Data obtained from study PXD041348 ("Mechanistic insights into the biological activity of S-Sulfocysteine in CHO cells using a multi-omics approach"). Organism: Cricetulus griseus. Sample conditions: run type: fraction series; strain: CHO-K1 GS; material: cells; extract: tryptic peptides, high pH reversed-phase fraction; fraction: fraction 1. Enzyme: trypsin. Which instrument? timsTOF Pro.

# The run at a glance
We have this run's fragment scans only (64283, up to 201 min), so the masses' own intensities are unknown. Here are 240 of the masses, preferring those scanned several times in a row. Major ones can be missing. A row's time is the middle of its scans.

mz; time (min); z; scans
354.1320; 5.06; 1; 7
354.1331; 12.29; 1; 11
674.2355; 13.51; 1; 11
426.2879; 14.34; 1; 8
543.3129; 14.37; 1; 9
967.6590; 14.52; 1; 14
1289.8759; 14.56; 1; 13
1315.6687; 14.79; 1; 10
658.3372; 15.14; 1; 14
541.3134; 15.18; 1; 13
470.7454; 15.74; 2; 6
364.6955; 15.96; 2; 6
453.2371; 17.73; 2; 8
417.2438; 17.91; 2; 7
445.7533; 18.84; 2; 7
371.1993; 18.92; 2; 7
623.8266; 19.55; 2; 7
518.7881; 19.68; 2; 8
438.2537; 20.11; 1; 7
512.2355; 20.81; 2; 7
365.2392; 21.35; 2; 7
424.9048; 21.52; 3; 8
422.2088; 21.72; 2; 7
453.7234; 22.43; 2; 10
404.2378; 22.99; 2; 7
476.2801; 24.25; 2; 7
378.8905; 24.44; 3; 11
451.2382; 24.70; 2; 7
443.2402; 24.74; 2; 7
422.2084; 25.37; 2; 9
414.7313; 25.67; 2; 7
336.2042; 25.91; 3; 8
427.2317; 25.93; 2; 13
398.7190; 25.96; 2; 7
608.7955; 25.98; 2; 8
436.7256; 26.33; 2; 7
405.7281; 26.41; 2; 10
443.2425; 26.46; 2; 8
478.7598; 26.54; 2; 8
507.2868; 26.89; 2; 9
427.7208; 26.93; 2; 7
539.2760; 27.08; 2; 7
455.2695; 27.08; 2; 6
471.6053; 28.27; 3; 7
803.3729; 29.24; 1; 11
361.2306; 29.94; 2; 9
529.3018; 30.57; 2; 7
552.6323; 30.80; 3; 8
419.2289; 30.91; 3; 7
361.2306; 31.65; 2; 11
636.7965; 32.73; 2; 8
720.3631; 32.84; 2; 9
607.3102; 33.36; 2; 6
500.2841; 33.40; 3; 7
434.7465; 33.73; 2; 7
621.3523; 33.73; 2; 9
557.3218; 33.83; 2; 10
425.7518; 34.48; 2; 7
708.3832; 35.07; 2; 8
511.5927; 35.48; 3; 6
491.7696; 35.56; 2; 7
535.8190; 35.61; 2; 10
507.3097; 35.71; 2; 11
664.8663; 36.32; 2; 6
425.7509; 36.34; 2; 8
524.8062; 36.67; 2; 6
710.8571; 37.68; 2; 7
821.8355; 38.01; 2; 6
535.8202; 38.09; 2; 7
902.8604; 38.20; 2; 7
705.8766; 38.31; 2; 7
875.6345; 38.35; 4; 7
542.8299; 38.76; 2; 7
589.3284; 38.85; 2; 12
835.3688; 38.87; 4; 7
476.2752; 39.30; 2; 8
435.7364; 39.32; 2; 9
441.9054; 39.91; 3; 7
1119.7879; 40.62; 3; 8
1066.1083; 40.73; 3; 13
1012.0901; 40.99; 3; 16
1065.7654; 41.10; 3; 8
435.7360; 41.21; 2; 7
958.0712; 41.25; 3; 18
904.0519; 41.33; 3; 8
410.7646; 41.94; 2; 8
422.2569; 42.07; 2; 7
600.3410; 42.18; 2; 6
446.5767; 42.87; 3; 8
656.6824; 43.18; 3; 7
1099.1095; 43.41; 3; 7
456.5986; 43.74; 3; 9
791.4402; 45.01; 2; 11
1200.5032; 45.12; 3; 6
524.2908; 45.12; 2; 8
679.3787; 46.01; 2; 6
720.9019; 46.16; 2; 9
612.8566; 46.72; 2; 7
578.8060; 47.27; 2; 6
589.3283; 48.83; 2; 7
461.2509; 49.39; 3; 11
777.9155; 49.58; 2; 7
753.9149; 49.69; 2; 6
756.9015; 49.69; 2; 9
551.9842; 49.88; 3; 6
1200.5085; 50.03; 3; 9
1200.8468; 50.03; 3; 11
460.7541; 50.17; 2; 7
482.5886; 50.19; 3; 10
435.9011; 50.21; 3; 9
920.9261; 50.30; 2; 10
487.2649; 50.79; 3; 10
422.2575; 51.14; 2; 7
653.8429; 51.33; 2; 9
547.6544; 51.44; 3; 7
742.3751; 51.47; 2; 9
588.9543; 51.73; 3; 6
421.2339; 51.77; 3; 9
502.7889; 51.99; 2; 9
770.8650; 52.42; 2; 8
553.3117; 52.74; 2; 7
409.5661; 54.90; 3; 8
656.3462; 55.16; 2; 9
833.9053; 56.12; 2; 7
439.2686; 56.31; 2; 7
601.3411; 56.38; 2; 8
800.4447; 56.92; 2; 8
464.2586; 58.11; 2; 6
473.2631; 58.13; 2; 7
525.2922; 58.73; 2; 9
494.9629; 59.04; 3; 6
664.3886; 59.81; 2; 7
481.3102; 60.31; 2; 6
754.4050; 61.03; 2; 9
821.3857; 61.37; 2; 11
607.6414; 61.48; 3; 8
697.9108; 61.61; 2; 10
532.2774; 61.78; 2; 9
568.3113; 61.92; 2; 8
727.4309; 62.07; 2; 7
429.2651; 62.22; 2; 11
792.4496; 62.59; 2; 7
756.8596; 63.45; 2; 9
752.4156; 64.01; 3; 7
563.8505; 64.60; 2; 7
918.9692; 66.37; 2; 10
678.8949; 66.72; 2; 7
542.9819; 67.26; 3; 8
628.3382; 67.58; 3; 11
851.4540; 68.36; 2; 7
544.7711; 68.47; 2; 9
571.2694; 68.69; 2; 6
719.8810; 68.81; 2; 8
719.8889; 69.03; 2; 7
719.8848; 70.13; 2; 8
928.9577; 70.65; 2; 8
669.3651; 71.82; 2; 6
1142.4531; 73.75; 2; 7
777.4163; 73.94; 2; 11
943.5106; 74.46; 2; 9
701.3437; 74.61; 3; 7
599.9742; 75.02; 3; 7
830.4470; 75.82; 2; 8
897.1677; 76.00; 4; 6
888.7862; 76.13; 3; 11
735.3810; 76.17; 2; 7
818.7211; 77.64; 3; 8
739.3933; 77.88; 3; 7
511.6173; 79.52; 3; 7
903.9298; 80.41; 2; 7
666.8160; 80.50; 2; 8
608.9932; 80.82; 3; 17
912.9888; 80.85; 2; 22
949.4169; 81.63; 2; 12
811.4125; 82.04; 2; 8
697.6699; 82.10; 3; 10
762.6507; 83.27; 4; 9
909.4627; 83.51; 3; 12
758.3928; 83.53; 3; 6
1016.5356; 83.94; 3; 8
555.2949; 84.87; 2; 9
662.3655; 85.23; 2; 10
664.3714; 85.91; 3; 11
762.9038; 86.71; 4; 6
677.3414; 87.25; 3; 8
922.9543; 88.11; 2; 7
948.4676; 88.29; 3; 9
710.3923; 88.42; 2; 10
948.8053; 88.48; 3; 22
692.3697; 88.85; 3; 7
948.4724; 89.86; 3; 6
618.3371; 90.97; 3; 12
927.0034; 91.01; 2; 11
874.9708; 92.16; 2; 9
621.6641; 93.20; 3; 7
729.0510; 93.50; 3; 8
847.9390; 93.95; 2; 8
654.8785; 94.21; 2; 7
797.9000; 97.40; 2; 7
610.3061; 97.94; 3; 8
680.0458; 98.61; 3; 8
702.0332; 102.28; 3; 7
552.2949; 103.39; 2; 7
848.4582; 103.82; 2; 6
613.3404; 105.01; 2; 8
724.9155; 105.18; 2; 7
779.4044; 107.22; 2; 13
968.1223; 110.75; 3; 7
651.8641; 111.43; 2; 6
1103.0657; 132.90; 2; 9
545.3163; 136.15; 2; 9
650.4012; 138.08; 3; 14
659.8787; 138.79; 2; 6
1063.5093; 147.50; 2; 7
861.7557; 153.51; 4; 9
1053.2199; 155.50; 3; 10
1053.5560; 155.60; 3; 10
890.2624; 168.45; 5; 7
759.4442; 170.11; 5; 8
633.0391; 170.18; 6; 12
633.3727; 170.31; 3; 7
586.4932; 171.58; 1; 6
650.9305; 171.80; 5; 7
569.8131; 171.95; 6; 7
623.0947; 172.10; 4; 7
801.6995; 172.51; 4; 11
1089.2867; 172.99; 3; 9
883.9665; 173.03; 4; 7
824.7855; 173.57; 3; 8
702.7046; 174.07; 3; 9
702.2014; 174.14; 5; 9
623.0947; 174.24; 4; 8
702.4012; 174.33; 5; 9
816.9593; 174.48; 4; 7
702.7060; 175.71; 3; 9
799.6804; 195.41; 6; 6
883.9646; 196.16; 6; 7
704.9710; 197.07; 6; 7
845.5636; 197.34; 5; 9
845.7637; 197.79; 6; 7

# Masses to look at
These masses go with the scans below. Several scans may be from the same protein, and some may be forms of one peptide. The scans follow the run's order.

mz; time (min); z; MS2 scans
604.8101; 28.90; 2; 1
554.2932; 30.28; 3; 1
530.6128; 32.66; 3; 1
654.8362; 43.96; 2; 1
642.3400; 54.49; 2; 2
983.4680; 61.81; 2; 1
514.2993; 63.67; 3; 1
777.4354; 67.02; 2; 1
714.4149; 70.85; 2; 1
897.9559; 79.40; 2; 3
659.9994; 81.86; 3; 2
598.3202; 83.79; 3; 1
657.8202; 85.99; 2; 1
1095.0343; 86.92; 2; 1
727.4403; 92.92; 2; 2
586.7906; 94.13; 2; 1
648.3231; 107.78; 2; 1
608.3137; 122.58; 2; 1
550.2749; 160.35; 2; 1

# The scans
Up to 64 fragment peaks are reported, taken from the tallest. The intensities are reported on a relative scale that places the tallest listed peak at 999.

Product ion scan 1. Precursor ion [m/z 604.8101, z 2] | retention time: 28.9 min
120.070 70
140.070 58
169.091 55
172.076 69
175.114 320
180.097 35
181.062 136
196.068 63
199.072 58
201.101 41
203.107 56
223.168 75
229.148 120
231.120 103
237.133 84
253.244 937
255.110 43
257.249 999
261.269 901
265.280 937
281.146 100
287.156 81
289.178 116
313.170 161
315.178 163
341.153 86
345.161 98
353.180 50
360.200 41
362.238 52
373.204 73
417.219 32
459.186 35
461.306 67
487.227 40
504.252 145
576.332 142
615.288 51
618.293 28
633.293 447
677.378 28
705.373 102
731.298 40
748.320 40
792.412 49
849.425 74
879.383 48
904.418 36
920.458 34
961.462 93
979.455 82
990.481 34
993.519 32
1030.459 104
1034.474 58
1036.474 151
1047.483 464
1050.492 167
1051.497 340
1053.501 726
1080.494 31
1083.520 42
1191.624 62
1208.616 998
Suggested sequence: (+304.21)-GVDESGANR (prob. 90%)
Protein: Heat shock 70 kDa protein 14 (Hspa14, A0A8C2LPY7)
Marked peaks: 360.20 -> y3; 362.24 -> b1; 417.22 -> y4; 461.31 -> b2; 487.23 -> y5-17; 504.25 -> y5; 576.33 -> b3; 615.29 -> y6-18; 633.29 -> y6; 677.38 -> a4; 705.37 -> b4; 731.30 -> y7-17; 748.32 -> y7; 792.41 -> b5; 849.43 -> b6; 920.46 -> b7; 1208.62 -> precursor

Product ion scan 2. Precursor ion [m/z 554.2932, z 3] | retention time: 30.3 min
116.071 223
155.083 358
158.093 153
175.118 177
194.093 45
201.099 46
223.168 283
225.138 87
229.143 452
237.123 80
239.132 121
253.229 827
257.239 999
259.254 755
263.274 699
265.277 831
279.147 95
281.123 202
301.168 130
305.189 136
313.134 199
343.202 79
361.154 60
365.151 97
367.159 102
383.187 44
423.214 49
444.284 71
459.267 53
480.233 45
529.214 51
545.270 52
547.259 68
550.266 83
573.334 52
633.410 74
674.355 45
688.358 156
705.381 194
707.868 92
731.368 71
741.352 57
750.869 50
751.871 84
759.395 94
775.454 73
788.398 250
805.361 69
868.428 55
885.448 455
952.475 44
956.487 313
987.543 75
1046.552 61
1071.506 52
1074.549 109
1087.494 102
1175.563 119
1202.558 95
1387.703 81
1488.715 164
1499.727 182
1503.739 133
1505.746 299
Suggested sequence: (+304.21)-REDAPGGSQAGGVR (prob. 99%)
Protein: Solute carrier family 12 member 2 isoform X2 (Slc12a2, A0A8C2MVG7)
Marked peaks: 158.09 -> y1-17; 175.12 -> y1; 459.27 -> y5; 573.33 -> b2-17; 674.36 -> y7; 688.36 -> b3-17; 705.38 -> b3; 731.37 -> y8; 759.40 -> b4-17; 788.40 -> y9; 868.43 -> y10-17; 885.45 -> y10; 956.49 -> y11; 1046.55 -> a8; 1071.51 -> y12; 1074.55 -> b8

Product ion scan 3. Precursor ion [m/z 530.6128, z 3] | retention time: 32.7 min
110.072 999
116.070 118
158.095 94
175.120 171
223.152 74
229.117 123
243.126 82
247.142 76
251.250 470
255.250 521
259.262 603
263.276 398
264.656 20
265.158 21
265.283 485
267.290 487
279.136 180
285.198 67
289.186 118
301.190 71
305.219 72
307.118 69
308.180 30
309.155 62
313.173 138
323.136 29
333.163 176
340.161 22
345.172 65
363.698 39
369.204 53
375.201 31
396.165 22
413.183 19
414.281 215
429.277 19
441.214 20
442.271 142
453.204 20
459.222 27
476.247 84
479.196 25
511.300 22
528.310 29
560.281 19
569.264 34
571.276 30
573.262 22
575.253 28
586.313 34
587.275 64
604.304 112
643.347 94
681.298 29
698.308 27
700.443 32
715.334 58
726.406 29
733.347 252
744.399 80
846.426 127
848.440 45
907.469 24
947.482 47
Suggested sequence: (+304.21)-HSNTLEQTAER (prob. 99%)
Protein: TSC22 domain family protein 2 isoform X2 (Tsc22d2, A0A8C2MD09)
Marked peaks: 110.07 -> imm(H); 158.10 -> y1-17; 175.12 -> y1; 265.16 -> b2^2; 313.17 -> b3-18^2; 363.70 -> b4-18^2; 375.20 -> y3; 414.28 -> a1; 442.27 -> b1; 459.22 -> y4-17; 476.25 -> y4; 511.30 -> b2-18; 587.28 -> y5-17; 604.30 -> y5; 643.35 -> b3; 715.33 -> y6-18; 733.35 -> y6; 744.40 -> b4; 846.43 -> y7; 947.48 -> y8

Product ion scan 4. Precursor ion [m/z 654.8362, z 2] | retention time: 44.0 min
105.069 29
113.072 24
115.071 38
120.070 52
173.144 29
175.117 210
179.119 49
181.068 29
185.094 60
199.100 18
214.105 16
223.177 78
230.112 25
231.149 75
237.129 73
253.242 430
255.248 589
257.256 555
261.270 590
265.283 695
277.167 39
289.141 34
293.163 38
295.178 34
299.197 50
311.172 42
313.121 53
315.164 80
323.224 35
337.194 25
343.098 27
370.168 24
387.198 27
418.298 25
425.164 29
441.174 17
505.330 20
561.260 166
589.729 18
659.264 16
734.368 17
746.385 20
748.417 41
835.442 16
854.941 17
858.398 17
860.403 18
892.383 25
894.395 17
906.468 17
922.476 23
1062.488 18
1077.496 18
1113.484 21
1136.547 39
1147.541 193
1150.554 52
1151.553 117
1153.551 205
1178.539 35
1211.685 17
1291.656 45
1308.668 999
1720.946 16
Suggested sequence: (+304.21)-LSQDSSPDR (prob. 90%)
Protein: Rho guanine nucleotide exchange factor 10 (Arhgef10, A0A9J7J650)
Marked peaks: 175.12 -> y1; 370.17 -> y3-17; 387.20 -> y3; 418.30 -> b1; 505.33 -> b2; 561.26 -> y5; 659.26 -> y6-17; 748.42 -> b4; 835.44 -> b5; 922.48 -> b6; 1308.67 -> precursor

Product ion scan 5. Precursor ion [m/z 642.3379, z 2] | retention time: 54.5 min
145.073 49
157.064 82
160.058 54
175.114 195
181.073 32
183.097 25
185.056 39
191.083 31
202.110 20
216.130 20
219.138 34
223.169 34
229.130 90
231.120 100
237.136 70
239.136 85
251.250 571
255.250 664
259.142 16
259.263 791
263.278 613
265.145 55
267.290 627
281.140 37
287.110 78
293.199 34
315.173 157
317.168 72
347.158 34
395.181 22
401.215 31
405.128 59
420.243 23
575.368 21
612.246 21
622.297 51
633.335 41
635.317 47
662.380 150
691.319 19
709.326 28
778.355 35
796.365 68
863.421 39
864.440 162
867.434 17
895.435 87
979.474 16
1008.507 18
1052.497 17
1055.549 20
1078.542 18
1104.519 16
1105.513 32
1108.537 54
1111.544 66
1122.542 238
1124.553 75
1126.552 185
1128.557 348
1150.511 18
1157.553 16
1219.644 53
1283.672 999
Suggested sequence: (+304.21)-DSDSSVLTR (prob. 90%)
Protein: TSC22 domain family protein 2 isoform X2 (Tsc22d2, A0A8C2MD09)
Marked peaks: 259.14 -> y2-17; 420.24 -> b1; 622.30 -> b3; 633.34 -> precursor-18^2; 662.38 -> y6; 691.32 -> b4-18; 709.33 -> b4; 778.36 -> b5-18; 796.37 -> b5; 864.44 -> y8; 867.43 -> a6; 895.44 -> b6; 1008.51 -> b7; 1283.67 -> precursor

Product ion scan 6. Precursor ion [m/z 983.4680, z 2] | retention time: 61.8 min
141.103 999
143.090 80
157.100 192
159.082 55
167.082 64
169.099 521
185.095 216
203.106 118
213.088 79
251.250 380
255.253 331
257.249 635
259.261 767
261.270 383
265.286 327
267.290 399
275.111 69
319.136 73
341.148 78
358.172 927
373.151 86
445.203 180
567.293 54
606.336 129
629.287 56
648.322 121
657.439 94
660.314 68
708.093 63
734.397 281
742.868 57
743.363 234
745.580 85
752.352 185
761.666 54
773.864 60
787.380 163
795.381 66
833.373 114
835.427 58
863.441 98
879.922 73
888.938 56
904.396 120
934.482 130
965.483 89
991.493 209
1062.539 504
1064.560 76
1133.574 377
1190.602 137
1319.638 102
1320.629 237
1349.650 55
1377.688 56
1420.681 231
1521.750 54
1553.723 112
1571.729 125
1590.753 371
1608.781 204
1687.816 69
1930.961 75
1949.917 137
Suggested sequence: (+304.21)-EATGAEAGAAGETTSPAGN (prob. 99%)
Protein: Rho guanine nucleotide exchange factor 10 (Arhgef10, A0A9J7J650)
Marked peaks: 341.15 -> y4-17; 358.17 -> y4; 445.20 -> y5; 606.34 -> b3; 629.29 -> y7-18; 734.40 -> b5; 833.37 -> y9; 863.44 -> b6; 904.40 -> y10; 934.48 -> b7; 991.49 -> b8; 1062.54 -> b9; 1133.57 -> b10; 1190.60 -> b11; 1319.64 -> b12; 1420.68 -> b13; 1521.75 -> b14; 1590.75 -> b15-18; 1608.78 -> b15; 1687.82 -> b16-18

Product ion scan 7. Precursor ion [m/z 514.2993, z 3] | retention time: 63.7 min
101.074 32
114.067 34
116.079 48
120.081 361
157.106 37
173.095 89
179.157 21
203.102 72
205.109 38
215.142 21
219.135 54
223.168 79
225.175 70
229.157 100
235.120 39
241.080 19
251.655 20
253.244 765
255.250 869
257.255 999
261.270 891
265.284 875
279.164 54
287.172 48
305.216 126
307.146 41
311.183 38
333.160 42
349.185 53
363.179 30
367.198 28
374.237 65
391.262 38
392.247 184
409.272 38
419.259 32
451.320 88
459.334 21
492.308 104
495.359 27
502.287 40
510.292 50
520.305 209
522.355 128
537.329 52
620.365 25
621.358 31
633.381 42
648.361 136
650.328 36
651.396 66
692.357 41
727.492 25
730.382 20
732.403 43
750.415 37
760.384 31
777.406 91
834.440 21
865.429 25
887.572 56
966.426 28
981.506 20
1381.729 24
Suggested sequence: (+304.21)-SQQELEAK(+304.21) (prob. 99%)
Protein: Cytoskeleton-associated protein 5 (Ckap5, A0A8C2M2M6)
Marked peaks: 305.22 -> cleaved tag; 374.24 -> y4-17^2; 392.25 -> b1; 451.32 -> y1; 492.31 -> a2; 520.31 -> b2; 522.36 -> y2; 620.37 -> a3; 648.36 -> b3; 651.40 -> y3; 760.38 -> b4-17; 777.41 -> b4

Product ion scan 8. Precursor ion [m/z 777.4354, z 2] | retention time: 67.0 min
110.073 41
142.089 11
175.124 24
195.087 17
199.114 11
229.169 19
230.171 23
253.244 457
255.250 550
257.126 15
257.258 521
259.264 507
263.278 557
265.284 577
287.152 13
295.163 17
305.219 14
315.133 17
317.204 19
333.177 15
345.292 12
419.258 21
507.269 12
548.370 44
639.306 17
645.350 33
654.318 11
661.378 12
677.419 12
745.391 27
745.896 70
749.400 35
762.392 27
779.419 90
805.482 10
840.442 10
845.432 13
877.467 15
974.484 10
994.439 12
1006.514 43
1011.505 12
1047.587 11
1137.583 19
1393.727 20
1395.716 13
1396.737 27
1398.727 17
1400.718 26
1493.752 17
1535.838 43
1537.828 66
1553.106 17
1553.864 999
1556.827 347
Suggested sequence: (+304.21)-SDLEQEPK(+304.21) (prob. 90%)
Protein: E3 ubiquitin-protein ligase E3D (I79_000912, G3GTD3)
Marked peaks: 507.27 -> b2; 548.37 -> y2; 677.42 -> y3; 749.40 -> b4; 805.48 -> y4; 877.47 -> b5; 1006.51 -> b6; 1047.59 -> y6; 1553.86 -> precursor

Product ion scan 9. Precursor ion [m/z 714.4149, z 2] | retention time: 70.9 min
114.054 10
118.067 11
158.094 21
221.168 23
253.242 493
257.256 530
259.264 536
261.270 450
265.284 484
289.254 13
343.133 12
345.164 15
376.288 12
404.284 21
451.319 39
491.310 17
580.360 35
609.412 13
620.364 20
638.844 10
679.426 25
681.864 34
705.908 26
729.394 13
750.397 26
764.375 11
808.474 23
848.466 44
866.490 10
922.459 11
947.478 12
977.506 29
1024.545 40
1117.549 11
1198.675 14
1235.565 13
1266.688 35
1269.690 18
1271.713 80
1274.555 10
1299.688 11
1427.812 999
Suggested sequence: (+304.21)-VSEEVEK(+304.21) (prob. 90%)
Protein: Apoptosis antagonizing transcription factor (Aatf, A0A8C2LHT3)
Marked peaks: 376.29 -> a1; 404.28 -> b1; 451.32 -> y1; 491.31 -> b2; 580.36 -> y2; 620.36 -> b3; 679.43 -> y3; 705.91 -> precursor-17^2; 808.47 -> y4; 848.47 -> b5; 977.51 -> b6; 1024.55 -> y6; 1427.81 -> precursor

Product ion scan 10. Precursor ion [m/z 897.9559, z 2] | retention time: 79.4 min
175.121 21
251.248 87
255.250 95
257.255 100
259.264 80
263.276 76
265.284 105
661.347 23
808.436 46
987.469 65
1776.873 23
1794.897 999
Suggested sequence: (+304.21)-TSSLDPNDQVAMGR (prob. 60%)
Protein: Apoptosis antagonizing transcription factor (Aatf, A0A8C2LHT3), if the peptide is right
Marked peaks: 175.12 -> y1; 661.35 -> y6; 808.44 -> b5; 987.47 -> y9; 1794.90 -> precursor

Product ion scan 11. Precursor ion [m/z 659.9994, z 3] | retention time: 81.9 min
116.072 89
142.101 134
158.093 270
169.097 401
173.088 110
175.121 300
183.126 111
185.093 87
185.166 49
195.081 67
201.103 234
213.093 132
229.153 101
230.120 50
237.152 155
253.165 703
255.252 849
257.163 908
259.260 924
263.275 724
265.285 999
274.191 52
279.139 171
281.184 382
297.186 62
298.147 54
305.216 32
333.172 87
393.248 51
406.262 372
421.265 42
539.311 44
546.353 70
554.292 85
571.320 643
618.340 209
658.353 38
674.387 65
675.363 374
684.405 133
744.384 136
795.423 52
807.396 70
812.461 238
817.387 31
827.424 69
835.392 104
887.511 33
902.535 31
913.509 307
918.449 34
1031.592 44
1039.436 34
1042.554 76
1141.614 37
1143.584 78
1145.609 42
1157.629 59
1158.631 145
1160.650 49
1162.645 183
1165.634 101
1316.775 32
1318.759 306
Suggested sequence: (+304.21)-TPDGC(+57.02)TETQLPAEVR (prob. 99%)
Protein: E3 ubiquitin-protein ligase E3D (I79_000912, G3GTD3)
Marked peaks: 158.09 -> y1-17; 175.12 -> y1; 257.16 -> y2-17; 274.19 -> y2; 305.22 -> cleaved tag; 406.26 -> b1; 554.29 -> y5-17; 571.32 -> y5; 618.34 -> b3; 675.36 -> b4; 684.41 -> y6; 807.40 -> a5; 812.46 -> y7; 817.39 -> b5-18; 835.39 -> b5; 913.51 -> y8; 1042.55 -> y9

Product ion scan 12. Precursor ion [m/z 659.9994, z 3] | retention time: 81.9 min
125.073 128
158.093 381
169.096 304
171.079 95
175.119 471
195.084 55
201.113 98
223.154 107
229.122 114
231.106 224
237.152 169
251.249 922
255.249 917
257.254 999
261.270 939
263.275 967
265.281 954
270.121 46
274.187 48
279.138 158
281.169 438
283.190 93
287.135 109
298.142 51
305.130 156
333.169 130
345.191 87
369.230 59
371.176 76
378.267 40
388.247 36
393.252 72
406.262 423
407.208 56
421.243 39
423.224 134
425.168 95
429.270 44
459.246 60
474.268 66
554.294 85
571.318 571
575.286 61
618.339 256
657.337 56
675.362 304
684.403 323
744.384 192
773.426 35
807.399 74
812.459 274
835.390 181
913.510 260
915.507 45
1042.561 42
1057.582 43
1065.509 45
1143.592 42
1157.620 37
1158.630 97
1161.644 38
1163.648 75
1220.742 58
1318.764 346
The same precursor as scan 11 and at about the same time. Shared peaks include that scan's b5, y1, y2, y5, y6, y7, y8 and y9.
Suggested sequence: (+304.21)-TPDGC(+57.02)TETQLPAEVR (prob. 99%)
Protein: E3 ubiquitin-protein ligase E3D (I79_000912, G3GTD3)
Marked peaks: 158.09 -> y1-17; 175.12 -> y1; 229.12 -> y4-17^2; 274.19 -> y2; 298.14 -> PAE internal; 378.27 -> a1; 406.26 -> b1; 474.27 -> y4; 554.29 -> y5-17; 571.32 -> y5; 618.34 -> b3; 675.36 -> b4; 684.40 -> y6; 807.40 -> a5; 812.46 -> y7; 835.39 -> b5; 913.51 -> y8; 1042.56 -> y9; 1143.59 -> y10

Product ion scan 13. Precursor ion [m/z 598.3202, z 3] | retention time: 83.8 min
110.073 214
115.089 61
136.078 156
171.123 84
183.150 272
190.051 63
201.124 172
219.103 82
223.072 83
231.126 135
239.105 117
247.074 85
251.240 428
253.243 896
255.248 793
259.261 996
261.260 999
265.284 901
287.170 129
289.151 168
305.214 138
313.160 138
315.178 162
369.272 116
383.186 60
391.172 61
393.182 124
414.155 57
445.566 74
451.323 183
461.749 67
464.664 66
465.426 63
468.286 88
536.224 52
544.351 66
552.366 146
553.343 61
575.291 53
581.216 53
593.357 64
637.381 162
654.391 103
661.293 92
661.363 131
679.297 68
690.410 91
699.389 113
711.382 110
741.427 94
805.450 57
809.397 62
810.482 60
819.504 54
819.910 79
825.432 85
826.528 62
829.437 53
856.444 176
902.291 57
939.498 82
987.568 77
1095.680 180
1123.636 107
Suggested sequence: (+304.21)-YEIDTGEETK(+304.21) (prob. 90%)
Protein: Heat shock 70 kDa protein 14 (Hspa14, A0A8C2LPY7)
Marked peaks: 136.08 -> imm(Y); 305.21 -> cleaved tag; 451.32 -> y1; 468.29 -> b1; 552.37 -> y2; 825.43 -> b4

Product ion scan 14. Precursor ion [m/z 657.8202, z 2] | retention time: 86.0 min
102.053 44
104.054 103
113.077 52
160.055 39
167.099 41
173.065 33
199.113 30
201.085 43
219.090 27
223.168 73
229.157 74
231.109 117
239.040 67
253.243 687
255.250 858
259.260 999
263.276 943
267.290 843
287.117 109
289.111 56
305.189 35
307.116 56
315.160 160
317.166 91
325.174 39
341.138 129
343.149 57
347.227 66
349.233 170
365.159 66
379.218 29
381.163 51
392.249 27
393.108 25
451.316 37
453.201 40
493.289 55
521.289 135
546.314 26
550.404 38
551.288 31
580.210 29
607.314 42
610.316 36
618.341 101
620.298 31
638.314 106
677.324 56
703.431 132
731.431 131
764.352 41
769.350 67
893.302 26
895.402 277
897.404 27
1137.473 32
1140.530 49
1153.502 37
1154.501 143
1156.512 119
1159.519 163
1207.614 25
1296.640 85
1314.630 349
Suggested sequence: (+304.21)-DMSMLEER (prob. 90%)
Protein: Cytoskeleton-associated protein 5 (Ckap5, A0A8C2M2M6)
Marked peaks: 104.05 -> imm(M); 392.25 -> a1; 551.29 -> b2; 610.32 -> a3; 620.30 -> b3-18; 638.31 -> b3; 677.32 -> y5; 764.35 -> y6; 769.35 -> b4; 895.40 -> y7; 1140.53 -> b7; 1314.63 -> precursor

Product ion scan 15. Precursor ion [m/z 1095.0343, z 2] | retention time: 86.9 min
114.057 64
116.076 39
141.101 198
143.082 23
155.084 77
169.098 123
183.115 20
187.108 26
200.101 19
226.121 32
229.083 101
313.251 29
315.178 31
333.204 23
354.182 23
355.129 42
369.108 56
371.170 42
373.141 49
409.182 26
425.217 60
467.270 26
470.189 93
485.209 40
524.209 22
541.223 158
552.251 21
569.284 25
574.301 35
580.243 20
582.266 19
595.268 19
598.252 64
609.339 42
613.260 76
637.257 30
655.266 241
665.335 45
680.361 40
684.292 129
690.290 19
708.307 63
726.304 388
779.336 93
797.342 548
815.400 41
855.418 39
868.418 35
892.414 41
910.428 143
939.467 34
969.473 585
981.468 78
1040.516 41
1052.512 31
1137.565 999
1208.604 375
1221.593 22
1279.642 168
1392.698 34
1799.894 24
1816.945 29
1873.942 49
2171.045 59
Suggested sequence: (+42.01)-ADSGPAGGAALAAPAPGPGSGSTGPR (prob. 99%)
Protein: Protein phosphatase 1 regulatory subunit 14 (Ppp1r14b, A0A9J7JLI8)
Marked peaks: 114.06 -> b1; 141.10 -> PA-28 internal; 143.08 -> AA internal; 169.10 -> PA internal; 226.12 -> GPA internal; 229.08 -> b2; 355.13 -> b4-18; 373.14 -> b4; 425.22 -> PAGGAA internal; 470.19 -> b5; 541.22 -> b6; 569.28 -> y13^2; 574.30 -> y6; 580.24 -> b7-18; 598.25 -> b7; 637.26 -> b8-18; 655.27 -> b8; 708.31 -> b9-18; 726.30 -> b9; 779.34 -> b10-18; 797.34 -> b10; 815.40 -> y9; 892.41 -> b11-18; 910.43 -> b11; 969.47 -> y11; 981.47 -> b12; 1040.52 -> y12; 1052.51 -> b13; 1137.57 -> y13; 1208.60 -> y14; 1279.64 -> y15; 1392.70 -> y16; 1799.89 -> y22-17; 1816.95 -> y22; 1873.94 -> y23

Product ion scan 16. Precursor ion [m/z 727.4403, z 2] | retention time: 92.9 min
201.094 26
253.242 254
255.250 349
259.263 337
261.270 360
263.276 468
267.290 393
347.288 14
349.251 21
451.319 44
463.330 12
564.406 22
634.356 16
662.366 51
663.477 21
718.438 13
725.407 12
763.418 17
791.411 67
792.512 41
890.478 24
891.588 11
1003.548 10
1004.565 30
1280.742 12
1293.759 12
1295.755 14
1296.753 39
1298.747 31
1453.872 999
Suggested sequence: (+304.21)-EEVEVLK(+304.21) (prob. 90%)
Protein: TSC22 domain family protein 2 isoform X2 (Tsc22d2, A0A8C2MD09)
Marked peaks: 451.32 -> y1; 564.41 -> y2; 662.37 -> b3; 663.48 -> y3; 718.44 -> precursor-18^2; 763.42 -> a4; 791.41 -> b4; 792.51 -> y4; 890.48 -> b5; 891.59 -> y5; 1003.55 -> b6; 1453.87 -> precursor

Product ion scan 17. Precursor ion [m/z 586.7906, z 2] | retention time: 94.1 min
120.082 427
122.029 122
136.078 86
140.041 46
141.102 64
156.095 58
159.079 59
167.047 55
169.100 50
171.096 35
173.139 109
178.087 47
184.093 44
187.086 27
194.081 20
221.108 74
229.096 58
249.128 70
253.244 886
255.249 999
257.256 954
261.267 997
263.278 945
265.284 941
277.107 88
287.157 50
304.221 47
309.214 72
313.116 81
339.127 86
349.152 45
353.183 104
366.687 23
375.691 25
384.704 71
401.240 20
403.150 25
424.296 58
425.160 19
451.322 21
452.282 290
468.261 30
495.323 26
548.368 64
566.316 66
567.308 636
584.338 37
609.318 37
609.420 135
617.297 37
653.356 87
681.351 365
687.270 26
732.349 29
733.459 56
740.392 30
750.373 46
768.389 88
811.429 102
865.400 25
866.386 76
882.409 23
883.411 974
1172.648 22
Suggested sequence: (+304.21)-FDNSDLSA (prob. 35%)
Protein: Poly(U)-binding-splicing factor PUF60 (Puf60, A0A9J7JHH0), if the peptide is right
Marked peaks: 120.08 -> imm(F); 452.28 -> b1; 567.31 -> b2; 653.36 -> a3; 681.35 -> b3; 740.39 -> a4; 750.37 -> b4-18; 768.39 -> b4; 865.40 -> b5-18; 866.39 -> b5-17; 883.41 -> b5

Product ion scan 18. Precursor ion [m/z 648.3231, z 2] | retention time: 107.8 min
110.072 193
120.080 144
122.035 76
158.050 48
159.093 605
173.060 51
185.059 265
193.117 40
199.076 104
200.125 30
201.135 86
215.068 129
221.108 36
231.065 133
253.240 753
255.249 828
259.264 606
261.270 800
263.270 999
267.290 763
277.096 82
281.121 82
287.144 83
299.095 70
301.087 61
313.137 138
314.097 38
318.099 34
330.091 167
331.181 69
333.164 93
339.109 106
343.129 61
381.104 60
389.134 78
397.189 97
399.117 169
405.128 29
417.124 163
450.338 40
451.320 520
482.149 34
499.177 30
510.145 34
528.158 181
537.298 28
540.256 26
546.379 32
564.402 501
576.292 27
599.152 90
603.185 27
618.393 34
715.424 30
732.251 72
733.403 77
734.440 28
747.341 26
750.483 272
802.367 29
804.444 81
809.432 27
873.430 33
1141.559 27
Suggested sequence: (+42.01)-GDDSEWLK(+304.21) (prob. 99%)
Protein: Cytoskeleton-associated protein 5 (Ckap5, A0A8C2M2M6)
Marked peaks: 159.09 -> imm(W); 215.07 -> b2; 330.09 -> b3; 399.12 -> b4-18; 417.12 -> b4; 451.32 -> y1; 528.16 -> b5-18; 564.40 -> y2; 732.25 -> b6; 750.48 -> y3

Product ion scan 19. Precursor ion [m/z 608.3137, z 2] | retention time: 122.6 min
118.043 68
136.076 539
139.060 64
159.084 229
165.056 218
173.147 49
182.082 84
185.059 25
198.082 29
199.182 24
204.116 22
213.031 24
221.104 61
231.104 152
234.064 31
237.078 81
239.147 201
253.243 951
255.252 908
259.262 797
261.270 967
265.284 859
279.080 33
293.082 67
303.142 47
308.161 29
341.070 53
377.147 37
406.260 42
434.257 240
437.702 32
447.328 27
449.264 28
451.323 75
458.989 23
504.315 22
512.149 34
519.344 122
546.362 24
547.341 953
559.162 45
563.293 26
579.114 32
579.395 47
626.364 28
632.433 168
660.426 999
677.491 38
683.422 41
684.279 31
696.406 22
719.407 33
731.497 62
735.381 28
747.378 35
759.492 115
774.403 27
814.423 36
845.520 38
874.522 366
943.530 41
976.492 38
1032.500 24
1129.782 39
Suggested sequence: (+304.21)-ELLVDC(+57.02)Y (prob. 98%)
Protein: Protein phosphatase 1 regulatory subunit 14 (Ppp1r14b, A0A9J7JLI8)
Marked peaks: 136.08 -> imm(Y); 182.08 -> y1; 406.26 -> a1; 434.26 -> b1; 519.34 -> a2; 547.34 -> b2; 632.43 -> a3; 660.43 -> b3; 731.50 -> a4; 759.49 -> b4; 874.52 -> b5

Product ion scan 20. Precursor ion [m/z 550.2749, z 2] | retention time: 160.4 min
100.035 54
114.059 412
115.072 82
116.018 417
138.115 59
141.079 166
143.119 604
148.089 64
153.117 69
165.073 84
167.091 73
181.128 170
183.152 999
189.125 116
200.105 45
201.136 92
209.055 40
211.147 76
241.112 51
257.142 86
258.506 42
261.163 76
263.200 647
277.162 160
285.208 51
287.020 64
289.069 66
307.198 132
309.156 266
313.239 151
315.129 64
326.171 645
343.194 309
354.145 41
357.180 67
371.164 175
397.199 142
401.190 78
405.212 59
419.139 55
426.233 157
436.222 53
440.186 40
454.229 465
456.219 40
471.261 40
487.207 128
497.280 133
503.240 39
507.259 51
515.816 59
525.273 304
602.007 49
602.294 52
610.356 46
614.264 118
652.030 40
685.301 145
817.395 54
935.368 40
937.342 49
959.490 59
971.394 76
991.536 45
Suggested sequence: none found

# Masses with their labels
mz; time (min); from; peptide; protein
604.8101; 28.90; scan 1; (+304.21)-GVDESGANR; Hspa14
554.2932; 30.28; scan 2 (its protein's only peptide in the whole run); (+304.21)-REDAPGGSQAGGVR; Slc12a2 (rests on one peptide)
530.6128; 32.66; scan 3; (+304.21)-HSNTLEQTAER; Tsc22d2
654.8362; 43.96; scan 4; (+304.21)-LSQDSSPDR; Arhgef10
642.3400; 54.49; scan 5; (+304.21)-DSDSSVLTR; Tsc22d2
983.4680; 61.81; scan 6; (+304.21)-EATGAEAGAAGETTSPAGN; Arhgef10
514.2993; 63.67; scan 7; (+304.21)-SQQELEAK(+304.21); Ckap5
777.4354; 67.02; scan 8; (+304.21)-SDLEQEPK(+304.21); E3 ubiquitin-protein ligase E3D (G3GTD3)
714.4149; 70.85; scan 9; (+304.21)-VSEEVEK(+304.21); Aatf
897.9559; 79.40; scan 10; (+304.21)-TSSLDPNDQVAMGR (uncertain); Aatf, if the peptide is right
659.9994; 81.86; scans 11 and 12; (+304.21)-TPDGC(+57.02)TETQLPAEVR; E3 ubiquitin-protein ligase E3D (G3GTD3)
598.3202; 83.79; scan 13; (+304.21)-YEIDTGEETK(+304.21); Hspa14
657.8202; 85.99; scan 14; (+304.21)-DMSMLEER; Ckap5
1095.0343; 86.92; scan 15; (+42.01)-ADSGPAGGAALAAPAPGPGSGSTGPR; Ppp1r14b
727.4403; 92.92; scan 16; (+304.21)-EEVEVLK(+304.21); Tsc22d2
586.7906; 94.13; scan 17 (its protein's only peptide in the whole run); (+304.21)-FDNSDLSA (only a guess); Puf60, if the peptide is right (rests on one peptide)
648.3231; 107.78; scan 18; (+42.01)-GDDSEWLK(+304.21); Ckap5
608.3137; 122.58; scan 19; (+304.21)-ELLVDC(+57.02)Y; Ppp1r14b
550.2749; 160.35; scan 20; unknown; -

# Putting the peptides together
- Scans 1 and 13: 2 peptides of Heat shock 70 kDa protein 14 (Hspa14, A0A8C2LPY7). These scans cover residues 100-109 and 403-411 of its 509 residues.
- Scans 3, 5 and 16: 3 peptides of TSC22 domain family protein 2 isoform X2 (Tsc22d2, A0A8C2MD09). These scans cover residues 176-184, 191-201 and 692-698 of its 765 residues.
- Scans 4 and 6: 2 peptides of Rho guanine nucleotide exchange factor 10 (Arhgef10, A0A9J7J650). These scans cover residues 75-93 and 545-553 of its 1422 residues.
- Scans 7, 14 and 18: 3 peptides of Cytoskeleton-associated protein 5 (Ckap5, A0A8C2M2M6). These scans cover residues 2-9, 234-241 and 1412-1419 of its 2032 residues.
- Scans 8, 11 and 12: 2 peptides of E3 ubiquitin-protein ligase E3D (I79_000912, G3GTD3). These scans cover residues 48-62 and 174-181 of its 392 residues.
- Scans 15 and 19: 2 peptides of Protein phosphatase 1 regulatory subunit 14 (Ppp1r14b, A0A9J7JLI8). These scans cover residues 58-83 and 171-177 of its 203 residues.